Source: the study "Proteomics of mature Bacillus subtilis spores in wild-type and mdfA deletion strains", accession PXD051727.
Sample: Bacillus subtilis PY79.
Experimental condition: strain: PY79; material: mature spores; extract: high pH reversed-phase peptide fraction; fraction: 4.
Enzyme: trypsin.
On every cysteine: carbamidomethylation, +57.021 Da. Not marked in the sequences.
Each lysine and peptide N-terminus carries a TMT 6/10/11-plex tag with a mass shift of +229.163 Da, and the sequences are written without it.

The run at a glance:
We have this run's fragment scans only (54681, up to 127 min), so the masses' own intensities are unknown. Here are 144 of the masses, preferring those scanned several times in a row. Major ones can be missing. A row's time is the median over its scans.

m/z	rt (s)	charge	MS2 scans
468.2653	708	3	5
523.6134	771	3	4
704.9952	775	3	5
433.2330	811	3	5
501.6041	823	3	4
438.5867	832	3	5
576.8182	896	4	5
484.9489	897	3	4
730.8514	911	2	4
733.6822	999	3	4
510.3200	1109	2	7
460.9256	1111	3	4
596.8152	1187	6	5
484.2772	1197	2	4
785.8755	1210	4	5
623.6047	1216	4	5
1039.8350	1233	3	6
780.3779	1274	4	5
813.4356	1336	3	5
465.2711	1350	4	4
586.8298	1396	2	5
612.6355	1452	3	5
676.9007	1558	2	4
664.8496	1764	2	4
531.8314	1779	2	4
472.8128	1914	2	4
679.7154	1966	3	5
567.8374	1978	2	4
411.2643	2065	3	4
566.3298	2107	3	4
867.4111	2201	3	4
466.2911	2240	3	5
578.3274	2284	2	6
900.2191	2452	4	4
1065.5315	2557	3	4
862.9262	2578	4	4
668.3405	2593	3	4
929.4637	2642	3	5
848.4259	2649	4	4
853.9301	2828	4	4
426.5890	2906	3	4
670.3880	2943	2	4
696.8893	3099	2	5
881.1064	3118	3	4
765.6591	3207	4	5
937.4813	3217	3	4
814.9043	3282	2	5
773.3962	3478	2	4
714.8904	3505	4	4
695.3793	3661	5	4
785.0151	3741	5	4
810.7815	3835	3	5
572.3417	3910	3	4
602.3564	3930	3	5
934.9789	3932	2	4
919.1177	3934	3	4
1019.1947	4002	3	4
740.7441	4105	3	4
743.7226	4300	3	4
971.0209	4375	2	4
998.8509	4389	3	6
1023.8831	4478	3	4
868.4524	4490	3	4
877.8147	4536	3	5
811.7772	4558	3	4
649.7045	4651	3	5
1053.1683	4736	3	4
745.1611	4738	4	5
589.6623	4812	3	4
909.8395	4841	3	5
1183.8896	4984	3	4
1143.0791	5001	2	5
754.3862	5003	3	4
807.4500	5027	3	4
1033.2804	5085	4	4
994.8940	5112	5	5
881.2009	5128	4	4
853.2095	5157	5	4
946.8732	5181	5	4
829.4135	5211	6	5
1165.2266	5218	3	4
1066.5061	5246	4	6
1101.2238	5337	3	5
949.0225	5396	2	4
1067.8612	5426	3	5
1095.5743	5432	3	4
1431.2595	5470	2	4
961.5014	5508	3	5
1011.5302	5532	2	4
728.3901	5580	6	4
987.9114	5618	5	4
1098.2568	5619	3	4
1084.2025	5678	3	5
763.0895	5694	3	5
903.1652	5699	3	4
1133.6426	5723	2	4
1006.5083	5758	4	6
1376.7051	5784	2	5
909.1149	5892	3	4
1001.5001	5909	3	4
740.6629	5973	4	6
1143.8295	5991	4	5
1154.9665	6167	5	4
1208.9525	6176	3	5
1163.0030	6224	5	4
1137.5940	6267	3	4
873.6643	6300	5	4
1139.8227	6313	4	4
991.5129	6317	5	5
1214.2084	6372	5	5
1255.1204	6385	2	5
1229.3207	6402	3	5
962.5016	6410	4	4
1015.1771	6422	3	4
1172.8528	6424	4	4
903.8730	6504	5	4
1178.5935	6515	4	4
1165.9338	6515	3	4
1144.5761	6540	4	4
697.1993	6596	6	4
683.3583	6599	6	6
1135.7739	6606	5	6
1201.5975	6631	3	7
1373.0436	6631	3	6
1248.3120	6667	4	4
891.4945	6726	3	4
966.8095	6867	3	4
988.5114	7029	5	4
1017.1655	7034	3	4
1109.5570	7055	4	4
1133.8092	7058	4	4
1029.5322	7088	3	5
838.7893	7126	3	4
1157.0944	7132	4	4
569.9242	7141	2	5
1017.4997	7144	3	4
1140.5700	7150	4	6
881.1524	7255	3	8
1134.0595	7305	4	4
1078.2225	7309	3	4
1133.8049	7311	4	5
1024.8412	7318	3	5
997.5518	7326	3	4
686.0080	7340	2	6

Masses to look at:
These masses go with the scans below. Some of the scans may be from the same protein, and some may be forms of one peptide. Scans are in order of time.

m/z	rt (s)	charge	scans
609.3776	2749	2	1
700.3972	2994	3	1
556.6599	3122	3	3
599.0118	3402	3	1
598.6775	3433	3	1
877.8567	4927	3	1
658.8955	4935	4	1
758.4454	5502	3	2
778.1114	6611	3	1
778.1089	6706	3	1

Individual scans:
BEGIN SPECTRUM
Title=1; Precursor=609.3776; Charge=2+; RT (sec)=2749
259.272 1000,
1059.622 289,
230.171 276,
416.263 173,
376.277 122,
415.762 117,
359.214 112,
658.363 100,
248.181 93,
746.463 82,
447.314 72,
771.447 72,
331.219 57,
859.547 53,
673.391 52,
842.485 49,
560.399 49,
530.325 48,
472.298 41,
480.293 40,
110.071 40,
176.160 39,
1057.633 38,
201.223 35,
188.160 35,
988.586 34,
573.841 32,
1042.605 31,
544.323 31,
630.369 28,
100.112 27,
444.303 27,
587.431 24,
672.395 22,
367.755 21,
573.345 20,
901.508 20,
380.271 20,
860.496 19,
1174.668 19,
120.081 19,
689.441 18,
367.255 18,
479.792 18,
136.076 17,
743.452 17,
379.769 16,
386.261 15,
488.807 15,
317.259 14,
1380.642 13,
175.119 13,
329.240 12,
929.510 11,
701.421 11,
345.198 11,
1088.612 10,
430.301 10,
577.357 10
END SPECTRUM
Peaks accounted for:
* 376.277 = y1
* 447.314 = y2
* 560.399 = y3
* 689.441 = y4
* 746.463 = y5
* 859.547 = y6
* 359.214 = b1
* 472.298 = b2
* 658.363 = b4
* 771.447 = b5
* 842.485 = b6
* 331.219 = a1
* 444.303 = a2
* 630.369 = a4
* 743.452 = a5
* 230.171 = whole tag
Candidate sequences:
1. EIGELAK, probability 0.99
Source protein: Dihydrolipoyllysine-residue succinyltransferase component of 2-oxoglutarate dehydrogenase complex (odhB, P16263)

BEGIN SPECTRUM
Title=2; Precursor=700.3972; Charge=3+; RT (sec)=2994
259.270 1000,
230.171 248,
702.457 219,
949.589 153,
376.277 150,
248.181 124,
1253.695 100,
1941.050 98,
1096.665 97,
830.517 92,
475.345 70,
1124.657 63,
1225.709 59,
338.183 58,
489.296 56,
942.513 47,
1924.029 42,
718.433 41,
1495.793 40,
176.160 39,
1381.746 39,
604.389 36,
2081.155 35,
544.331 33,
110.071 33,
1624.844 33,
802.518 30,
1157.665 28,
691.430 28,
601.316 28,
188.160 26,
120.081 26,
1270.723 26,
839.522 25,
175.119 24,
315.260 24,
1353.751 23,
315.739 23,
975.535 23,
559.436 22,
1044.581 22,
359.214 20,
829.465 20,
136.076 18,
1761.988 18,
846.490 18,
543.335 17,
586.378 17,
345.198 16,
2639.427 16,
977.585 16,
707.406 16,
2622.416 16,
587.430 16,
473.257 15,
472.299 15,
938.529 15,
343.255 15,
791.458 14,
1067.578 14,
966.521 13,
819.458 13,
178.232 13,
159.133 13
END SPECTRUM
Peaks accounted for:
* 376.277 = y1
* 475.345 = y2
* 604.389 = y3
* 718.433 = y4
* 846.490 = y5
* 975.535 = y6
* 587.430 = b1
* 702.457 = b2
* 830.517 = b3
* 977.585 = b4
* 489.296 = b4²⁺
* 1124.657 = b5
* 1253.695 = b6
* 1381.746 = b7
* 1495.793 = b8
* 1624.844 = b9
* 586.378 = y3-H2O
* 829.465 = y5-NH3
* 559.436 = a1
* 802.518 = a3
* 949.589 = a4
* 1096.665 = a5
* 1225.709 = a6
* 120.081 = Imm-F
* 230.171 = whole tag
Candidate sequences:
1. KDQFFEQNEVK, probability 0.99
Source protein: Dihydrolipoyllysine-residue succinyltransferase component of 2-oxoglutarate dehydrogenase complex (odhB, P16263)

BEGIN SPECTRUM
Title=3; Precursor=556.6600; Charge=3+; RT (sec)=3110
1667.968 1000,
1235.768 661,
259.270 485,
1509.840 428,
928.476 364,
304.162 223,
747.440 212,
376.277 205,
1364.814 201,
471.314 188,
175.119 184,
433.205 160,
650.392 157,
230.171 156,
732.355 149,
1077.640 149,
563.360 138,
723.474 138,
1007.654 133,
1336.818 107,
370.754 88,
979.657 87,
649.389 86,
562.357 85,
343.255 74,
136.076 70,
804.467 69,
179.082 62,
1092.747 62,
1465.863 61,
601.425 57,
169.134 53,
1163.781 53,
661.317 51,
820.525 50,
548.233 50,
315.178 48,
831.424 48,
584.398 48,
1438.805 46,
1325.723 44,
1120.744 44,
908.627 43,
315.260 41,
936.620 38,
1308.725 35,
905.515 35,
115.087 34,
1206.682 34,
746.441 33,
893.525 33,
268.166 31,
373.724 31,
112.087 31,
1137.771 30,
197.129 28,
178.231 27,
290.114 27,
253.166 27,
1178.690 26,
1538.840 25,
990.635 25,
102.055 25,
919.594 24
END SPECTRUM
Peaks accounted for:
* 175.119 = y1
* 304.162 = y2
* 433.205 = y3
* 548.233 = y4
* 661.317 = y5
* 732.355 = y6
* 831.424 = y7
* 928.476 = y8
* 1325.723 = y11
* 343.255 = b1
* 471.314 = b2
* 584.398 = b3
* 370.754 = b4²⁺
* 936.620 = b6
* 1007.654 = b7
* 1120.744 = b8
* 1235.768 = b9
* 1364.814 = b10
* 723.474 = b4-NH3
* 820.525 = b5-NH3
* 919.594 = b6-NH3
* 990.635 = b7-NH3
* 315.260 = a1
* 908.627 = a6
* 979.657 = a7
* 1092.747 = a8
* 1336.818 = a10
* 1667.968 = precursor
* 169.134 = int. PV-CO
* 197.129 = int. PV
* 268.166 = int. PVA
* 102.055 = Imm-E
* 112.087 = Imm-R-NH3
* 230.171 = whole tag
Candidate sequences:
1. IQLRPVAIDEER, probability 0.99
Source protein: Dihydrolipoyllysine-residue succinyltransferase component of 2-oxoglutarate dehydrogenase complex (odhB, P16263)

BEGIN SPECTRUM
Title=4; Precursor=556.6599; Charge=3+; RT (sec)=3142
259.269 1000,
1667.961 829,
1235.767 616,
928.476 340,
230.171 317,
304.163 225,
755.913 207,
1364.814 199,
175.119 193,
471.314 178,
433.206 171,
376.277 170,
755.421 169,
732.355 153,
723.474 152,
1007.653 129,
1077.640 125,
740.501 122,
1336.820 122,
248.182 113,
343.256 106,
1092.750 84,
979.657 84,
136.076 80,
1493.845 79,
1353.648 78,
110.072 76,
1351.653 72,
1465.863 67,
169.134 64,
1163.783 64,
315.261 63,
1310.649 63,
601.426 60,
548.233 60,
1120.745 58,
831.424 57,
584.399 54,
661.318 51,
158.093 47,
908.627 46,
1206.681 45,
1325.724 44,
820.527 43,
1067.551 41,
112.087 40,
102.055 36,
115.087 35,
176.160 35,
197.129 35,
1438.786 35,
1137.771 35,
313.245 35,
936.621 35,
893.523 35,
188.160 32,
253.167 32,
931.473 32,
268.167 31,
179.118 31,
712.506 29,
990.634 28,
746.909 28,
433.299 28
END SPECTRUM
The same precursor as scan 3. Shared peaks include scan 3's y2, y3, y4, y5, y6, y7, y8 and y11.
Peaks accounted for:
* 175.119 = y1
* 304.163 = y2
* 433.206 = y3
* 548.233 = y4
* 661.318 = y5
* 732.355 = y6
* 831.424 = y7
* 928.476 = y8
* 1325.724 = y11
* 343.256 = b1
* 471.314 = b2
* 584.399 = b3
* 740.501 = b4
* 936.621 = b6
* 1007.653 = b7
* 1120.745 = b8
* 1235.767 = b9
* 1364.814 = b10
* 1493.845 = b11
* 158.093 = y1-NH3
* 1067.551 = y9-NH3
* 723.474 = b4-NH3
* 820.527 = b5-NH3
* 990.634 = b7-NH3
* 315.261 = a1
* 712.506 = a4
* 908.627 = a6
* 1092.750 = a8
* 1336.820 = a10
* 1465.863 = a11
* 1667.961 = precursor
* 169.134 = int. PV-CO
* 197.129 = int. PV
* 268.167 = int. PVA
* 102.055 = Imm-E
* 112.087 = Imm-R-NH3
* 230.171 = whole tag
Candidate sequences:
1. IQLRPVAIDEER, probability 0.99
Source protein: Dihydrolipoyllysine-residue succinyltransferase component of 2-oxoglutarate dehydrogenase complex (odhB, P16263)

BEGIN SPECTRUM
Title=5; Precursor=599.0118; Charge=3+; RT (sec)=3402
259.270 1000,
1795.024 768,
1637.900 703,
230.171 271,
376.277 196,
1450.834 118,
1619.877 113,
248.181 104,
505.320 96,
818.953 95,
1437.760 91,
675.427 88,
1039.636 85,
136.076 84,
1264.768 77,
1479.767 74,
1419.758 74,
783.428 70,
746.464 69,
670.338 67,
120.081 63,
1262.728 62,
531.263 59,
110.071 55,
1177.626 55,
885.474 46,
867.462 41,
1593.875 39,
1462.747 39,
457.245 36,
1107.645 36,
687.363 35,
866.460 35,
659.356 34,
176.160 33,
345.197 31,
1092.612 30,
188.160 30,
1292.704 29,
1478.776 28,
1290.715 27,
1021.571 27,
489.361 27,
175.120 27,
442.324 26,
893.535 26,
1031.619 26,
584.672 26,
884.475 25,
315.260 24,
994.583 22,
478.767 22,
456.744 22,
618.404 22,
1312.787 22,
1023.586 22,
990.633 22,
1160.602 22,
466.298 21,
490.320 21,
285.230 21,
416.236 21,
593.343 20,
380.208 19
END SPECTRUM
Peaks accounted for:
* 376.277 = y1
* 505.320 = y2
* 618.404 = y3
* 675.427 = y4
* 746.464 = y5
* 893.535 = y6
* 994.583 = y7
* 345.197 = b1
* 416.236 = b2
* 531.263 = b3
* 687.363 = b4
* 670.338 = b4-NH3
* 783.428 = b5-NH3
* 884.475 = b6-NH3
* 120.081 = Imm-F
* 230.171 = whole tag
* 885.474 = b6-NH3 iso1
Candidate sequences:
1. DADRLTFAGIEK via the M+1 peak, probability 0.99
Source protein: Dihydrolipoyllysine-residue succinyltransferase component of 2-oxoglutarate dehydrogenase complex (odhB, P16263)

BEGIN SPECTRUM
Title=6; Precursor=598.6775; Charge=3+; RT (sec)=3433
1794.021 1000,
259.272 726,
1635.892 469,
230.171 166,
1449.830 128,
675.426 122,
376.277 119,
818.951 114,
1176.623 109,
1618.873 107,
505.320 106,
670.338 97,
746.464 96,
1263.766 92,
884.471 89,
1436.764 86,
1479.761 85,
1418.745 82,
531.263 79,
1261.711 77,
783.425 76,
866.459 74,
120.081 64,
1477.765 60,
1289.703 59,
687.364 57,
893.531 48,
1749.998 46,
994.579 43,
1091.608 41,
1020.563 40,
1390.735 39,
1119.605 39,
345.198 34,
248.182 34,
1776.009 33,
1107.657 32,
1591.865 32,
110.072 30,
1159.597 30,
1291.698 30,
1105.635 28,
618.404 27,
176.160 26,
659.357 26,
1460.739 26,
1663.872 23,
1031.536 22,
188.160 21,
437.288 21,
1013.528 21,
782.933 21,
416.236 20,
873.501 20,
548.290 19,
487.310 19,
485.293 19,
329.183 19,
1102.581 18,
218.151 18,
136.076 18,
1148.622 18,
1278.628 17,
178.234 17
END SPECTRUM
Peaks accounted for:
* 376.277 = y1
* 505.320 = y2
* 618.404 = y3
* 675.426 = y4
* 746.464 = y5
* 893.531 = y6
* 994.579 = y7
* 1107.657 = y8
* 1263.766 = y9
* 1449.830 = y11
* 345.198 = b1
* 416.236 = b2
* 531.263 = b3
* 687.364 = b4
* 1119.605 = b8
* 1176.623 = b9
* 1289.703 = b10
* 1418.745 = b11
* 487.310 = y2-H2O
* 670.338 = b4-NH3
* 783.425 = b5-NH3
* 884.471 = b6-NH3
* 1031.536 = b7-NH3
* 1102.581 = b8-NH3
* 1159.597 = b9-NH3
* 1091.608 = a8
* 1261.711 = a10
* 1794.021 = precursor
* 120.081 = Imm-F
* 230.171 = whole tag
Candidate sequences:
1. DADRLTFAGIEK, probability 0.99
Source protein: Dihydrolipoyllysine-residue succinyltransferase component of 2-oxoglutarate dehydrogenase complex (odhB, P16263)

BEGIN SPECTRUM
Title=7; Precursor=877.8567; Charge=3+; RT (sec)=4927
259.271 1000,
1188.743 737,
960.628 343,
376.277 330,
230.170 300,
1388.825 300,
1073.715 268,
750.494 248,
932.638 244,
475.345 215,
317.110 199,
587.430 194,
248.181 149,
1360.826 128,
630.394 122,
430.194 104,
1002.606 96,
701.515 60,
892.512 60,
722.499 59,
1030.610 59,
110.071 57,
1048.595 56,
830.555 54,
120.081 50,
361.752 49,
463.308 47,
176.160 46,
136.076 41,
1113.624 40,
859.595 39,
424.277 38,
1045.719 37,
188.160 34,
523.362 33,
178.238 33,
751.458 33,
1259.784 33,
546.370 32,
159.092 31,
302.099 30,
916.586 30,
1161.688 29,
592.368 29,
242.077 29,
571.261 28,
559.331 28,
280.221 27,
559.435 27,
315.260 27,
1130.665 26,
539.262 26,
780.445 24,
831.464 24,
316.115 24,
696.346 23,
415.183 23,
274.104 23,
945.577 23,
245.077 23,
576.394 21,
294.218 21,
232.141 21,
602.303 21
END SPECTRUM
Peaks accounted for:
* 376.277 = y1
* 475.345 = y2
* 701.515 = y4
* 830.555 = y5
* 945.577 = y6
* 1002.606 = y7
* 1130.665 = y8
* 587.430 = b1
* 294.218 = b1²⁺
* 750.494 = b2
* 424.277 = b3²⁺
* 960.628 = b4
* 1073.715 = b5
* 1188.743 = b6
* 1259.784 = b7
* 630.394 = b7²⁺
* 1388.825 = b8
* 751.458 = b9²⁺
* 892.512 = b12-H2O²⁺
* 559.435 = a1
* 722.499 = a2
* 932.638 = a4
* 1045.719 = a5
* 1360.826 = a8
* 245.077 = int. DE
* 302.099 = int. GDE
* 316.115 = int. N[Deamidated]AE
* 415.183 = int. GDEL
* 136.076 = Imm-Y
* 230.170 = whole tag
Candidate sequences:
1. KYPLLN[Deamidated]AEIQGDELIVK, probability 0.99
Source protein: Dihydrolipoyllysine-residue succinyltransferase component of 2-oxoglutarate dehydrogenase complex (odhB, P16263)

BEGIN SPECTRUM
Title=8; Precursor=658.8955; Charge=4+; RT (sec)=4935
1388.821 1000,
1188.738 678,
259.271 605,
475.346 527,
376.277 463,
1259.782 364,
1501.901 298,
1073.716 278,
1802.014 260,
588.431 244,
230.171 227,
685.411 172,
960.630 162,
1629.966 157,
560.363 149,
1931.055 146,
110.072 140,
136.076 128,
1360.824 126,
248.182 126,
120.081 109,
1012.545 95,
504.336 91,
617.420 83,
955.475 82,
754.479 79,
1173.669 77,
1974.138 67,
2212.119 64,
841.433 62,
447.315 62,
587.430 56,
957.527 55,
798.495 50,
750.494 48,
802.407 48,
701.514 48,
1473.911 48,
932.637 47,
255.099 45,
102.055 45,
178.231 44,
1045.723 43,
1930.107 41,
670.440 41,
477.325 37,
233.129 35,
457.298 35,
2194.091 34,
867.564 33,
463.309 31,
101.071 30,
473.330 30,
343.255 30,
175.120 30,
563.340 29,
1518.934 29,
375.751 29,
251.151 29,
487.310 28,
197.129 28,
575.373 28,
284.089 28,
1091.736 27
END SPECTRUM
Peaks accounted for:
* 376.277 = y1
* 475.346 = y2
* 588.431 = y3
* 701.514 = y4
* 587.430 = b1
* 750.494 = b2
* 375.751 = b2²⁺
* 960.630 = b4
* 1073.716 = b5
* 1188.738 = b6
* 1259.782 = b7
* 1388.821 = b8
* 1501.901 = b9
* 1629.966 = b10
* 1802.014 = b12
* 1931.055 = b13
* 957.527 = b13-NH3²⁺
* 932.637 = a4
* 1045.723 = a5
* 1360.824 = a8
* 1473.911 = a9
* 101.071 = Imm-Q
* 102.055 = Imm-E
* 136.076 = Imm-Y
* 230.171 = whole tag
Candidate sequences:
1. KYPLLN[Deamidated]AEIQGDELIVK via the M+1 peak, probability 0.90
Source protein: Dihydrolipoyllysine-residue succinyltransferase component of 2-oxoglutarate dehydrogenase complex (odhB, P16263)

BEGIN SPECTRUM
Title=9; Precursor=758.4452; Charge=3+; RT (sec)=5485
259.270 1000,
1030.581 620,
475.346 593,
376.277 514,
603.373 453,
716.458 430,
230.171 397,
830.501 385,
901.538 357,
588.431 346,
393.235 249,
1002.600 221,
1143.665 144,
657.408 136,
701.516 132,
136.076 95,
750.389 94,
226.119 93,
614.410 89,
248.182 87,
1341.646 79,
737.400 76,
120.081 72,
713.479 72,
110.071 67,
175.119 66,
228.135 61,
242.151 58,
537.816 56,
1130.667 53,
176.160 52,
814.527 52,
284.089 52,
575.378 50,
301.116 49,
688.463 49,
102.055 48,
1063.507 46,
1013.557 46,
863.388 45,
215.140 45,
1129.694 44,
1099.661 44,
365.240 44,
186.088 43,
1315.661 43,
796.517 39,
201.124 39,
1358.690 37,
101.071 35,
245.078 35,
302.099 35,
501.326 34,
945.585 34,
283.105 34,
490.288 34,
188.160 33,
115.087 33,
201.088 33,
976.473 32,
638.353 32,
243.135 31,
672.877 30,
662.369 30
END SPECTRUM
Against scan 7, the neutral mass is about 358.23 Da lighter. Shared peaks include scan 7's y1, y2, y4, y6, y7 and y8. Shifted by that mass: that scan's b6 to 830.501 (b5 here), b7 to 901.538 (b6 here), b8 to 1030.581 (b7 here).
Peaks accounted for:
* 376.277 = y1
* 475.346 = y2
* 588.431 = y3
* 701.516 = y4
* 945.585 = y6
* 1002.600 = y7
* 1130.667 = y8
* 393.235 = b1
* 490.288 = b2
* 603.373 = b3
* 716.458 = b4
* 830.501 = b5
* 901.538 = b6
* 1030.581 = b7
* 1143.665 = b8
* 1013.557 = b7-NH3
* 365.240 = a1
* 575.378 = a3
* 688.463 = a4
* 186.088 = int. NA
* 201.088 = int. AE
* 215.140 = int. EI-CO
* 228.135 = int. LN
* 242.151 = int. IQ
* 243.135 = int. EI
* 245.078 = int. DE
* 284.089 = int. GDE-H2O
* 301.116 = int. QGD
* 302.099 = int. GDE
* 638.353 = int. PLLNAE
* 101.071 = Imm-Q
* 102.055 = Imm-E
* 136.076 = Imm-Y
* 230.171 = whole tag
Candidate sequences:
1. YPLLNAEIQGDELIVK, probability 0.99
Source protein: Dihydrolipoyllysine-residue succinyltransferase component of 2-oxoglutarate dehydrogenase complex (odhB, P16263)

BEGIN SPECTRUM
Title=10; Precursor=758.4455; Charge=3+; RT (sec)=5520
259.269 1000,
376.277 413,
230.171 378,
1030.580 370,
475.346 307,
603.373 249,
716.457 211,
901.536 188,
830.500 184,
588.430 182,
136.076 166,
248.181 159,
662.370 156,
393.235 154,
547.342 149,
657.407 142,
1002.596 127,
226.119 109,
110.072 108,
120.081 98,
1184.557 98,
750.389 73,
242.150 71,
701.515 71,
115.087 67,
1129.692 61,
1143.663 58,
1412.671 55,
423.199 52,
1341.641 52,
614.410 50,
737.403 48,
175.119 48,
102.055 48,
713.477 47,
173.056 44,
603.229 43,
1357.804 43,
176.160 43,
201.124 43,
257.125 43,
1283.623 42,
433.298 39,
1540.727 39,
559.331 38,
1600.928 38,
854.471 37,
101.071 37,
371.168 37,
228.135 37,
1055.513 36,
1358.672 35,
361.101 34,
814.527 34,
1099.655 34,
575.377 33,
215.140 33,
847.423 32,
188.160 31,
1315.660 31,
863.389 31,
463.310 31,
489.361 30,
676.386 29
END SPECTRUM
The same precursor as scan 9. Shared peaks include that scan's b5, b6, b7, b8, y1, y2, y3 and y4.
Peaks accounted for:
* 376.277 = y1
* 475.346 = y2
* 588.430 = y3
* 701.515 = y4
* 393.235 = b1
* 603.373 = b3
* 716.457 = b4
* 830.500 = b5
* 901.536 = b6
* 1030.580 = b7
* 1143.663 = b8
* 575.377 = a3
* 101.071 = Imm-Q
* 102.055 = Imm-E
* 136.076 = Imm-Y
* 230.171 = whole tag
Candidate sequences:
1. YPLLNAEIQGDELIVK, probability 0.99
Source protein: Dihydrolipoyllysine-residue succinyltransferase component of 2-oxoglutarate dehydrogenase complex (odhB, P16263)

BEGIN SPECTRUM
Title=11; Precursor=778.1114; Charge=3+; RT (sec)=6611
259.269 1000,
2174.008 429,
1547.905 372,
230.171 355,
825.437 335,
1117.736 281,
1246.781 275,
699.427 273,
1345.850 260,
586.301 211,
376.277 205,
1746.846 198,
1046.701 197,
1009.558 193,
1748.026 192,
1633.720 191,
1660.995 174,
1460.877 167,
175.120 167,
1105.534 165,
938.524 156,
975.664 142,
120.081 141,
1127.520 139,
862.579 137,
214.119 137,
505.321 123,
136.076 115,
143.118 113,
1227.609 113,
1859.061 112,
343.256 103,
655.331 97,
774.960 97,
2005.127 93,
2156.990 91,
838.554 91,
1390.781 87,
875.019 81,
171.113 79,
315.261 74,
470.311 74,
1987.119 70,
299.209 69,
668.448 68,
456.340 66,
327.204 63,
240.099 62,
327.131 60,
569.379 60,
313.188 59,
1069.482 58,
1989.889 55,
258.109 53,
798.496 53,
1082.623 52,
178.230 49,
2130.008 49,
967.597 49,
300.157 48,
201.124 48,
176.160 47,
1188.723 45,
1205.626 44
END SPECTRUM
Peaks accounted for:
* 175.120 = y1
* 470.311 = y4
* 569.379 = y5
* 668.448 = y6
* 838.554 = y8
* 967.597 = y9
* 1082.623 = y10
* 655.331 = b3
* 825.437 = b5
* 938.524 = b6
* 1009.558 = b7
* 258.109 = int. AAD
* 300.157 = int. EGL
* 313.188 = int. AVAA
* 120.081 = Imm-F
* 136.076 = Imm-Y
* 230.171 = whole tag
Candidate sequences:
1. FYDIGIAVAADEGLVVPVVR, probability 0.99
Source protein: Dihydrolipoyllysine-residue succinyltransferase component of 2-oxoglutarate dehydrogenase complex (odhB, P16263)

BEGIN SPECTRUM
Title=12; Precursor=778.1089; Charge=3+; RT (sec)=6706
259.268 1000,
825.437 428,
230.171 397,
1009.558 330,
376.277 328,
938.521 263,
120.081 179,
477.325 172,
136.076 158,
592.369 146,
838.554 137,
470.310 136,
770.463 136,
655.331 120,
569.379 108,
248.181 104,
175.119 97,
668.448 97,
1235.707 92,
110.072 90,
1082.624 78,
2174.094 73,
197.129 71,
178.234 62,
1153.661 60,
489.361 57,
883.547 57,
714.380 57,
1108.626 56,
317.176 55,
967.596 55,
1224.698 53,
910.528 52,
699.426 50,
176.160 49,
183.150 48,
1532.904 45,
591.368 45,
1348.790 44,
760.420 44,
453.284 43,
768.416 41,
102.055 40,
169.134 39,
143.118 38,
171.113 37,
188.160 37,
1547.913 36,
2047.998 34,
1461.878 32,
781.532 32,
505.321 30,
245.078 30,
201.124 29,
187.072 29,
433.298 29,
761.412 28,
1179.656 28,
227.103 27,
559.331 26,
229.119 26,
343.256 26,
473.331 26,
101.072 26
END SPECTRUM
The same precursor as scan 11, but 2 min later. Shared peaks include that scan's b7, y1, y4, y5, y6, y8, y9 and y10.
Peaks accounted for:
* 175.119 = y1
* 470.310 = y4
* 569.379 = y5
* 668.448 = y6
* 781.532 = y7
* 838.554 = y8
* 967.596 = y9
* 1082.624 = y10
* 1153.661 = y11
* 1224.698 = y12
* 655.331 = b3
* 768.416 = b4
* 825.437 = b5
* 938.521 = b6
* 1009.558 = b7
* 1108.626 = b8
* 1179.656 = b9
* 453.284 = y4-NH3
* 910.528 = a6
* 102.055 = Imm-E
* 120.081 = Imm-F
* 136.076 = Imm-Y
* 230.171 = whole tag
Candidate sequences:
1. FYDIGIAVAADEGLVVPVVR, probability 0.99
Source protein: Dihydrolipoyllysine-residue succinyltransferase component of 2-oxoglutarate dehydrogenase complex (odhB, P16263)

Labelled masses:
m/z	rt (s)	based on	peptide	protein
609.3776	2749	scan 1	EIGELAK	odhB
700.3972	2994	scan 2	KDQFFEQNEVK	odhB
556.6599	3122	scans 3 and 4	IQLRPVAIDEER	odhB
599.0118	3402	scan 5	DADRLTFAGIEK via the M+1 peak	odhB
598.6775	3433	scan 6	DADRLTFAGIEK	odhB
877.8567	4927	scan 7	KYPLLN[Deamidated]AEIQGDELIVK	odhB
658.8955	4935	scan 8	KYPLLN[Deamidated]AEIQGDELIVK via the M+1 peak	odhB
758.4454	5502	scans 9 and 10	YPLLNAEIQGDELIVK	odhB
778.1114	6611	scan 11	FYDIGIAVAADEGLVVPVVR	odhB
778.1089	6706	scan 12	FYDIGIAVAADEGLVVPVVR	odhB

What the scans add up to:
- Scans 1, 2, 3, 4, 5, 6, 7, 8, 9, 10, 11 and 12: 7 peptides of Dihydrolipoyllysine-residue succinyltransferase component of 2-oxoglutarate dehydrogenase complex (odhB, P16263). These scans cover residues 232-242, 259-275, 277-315 and 362-373 of its 417 residues.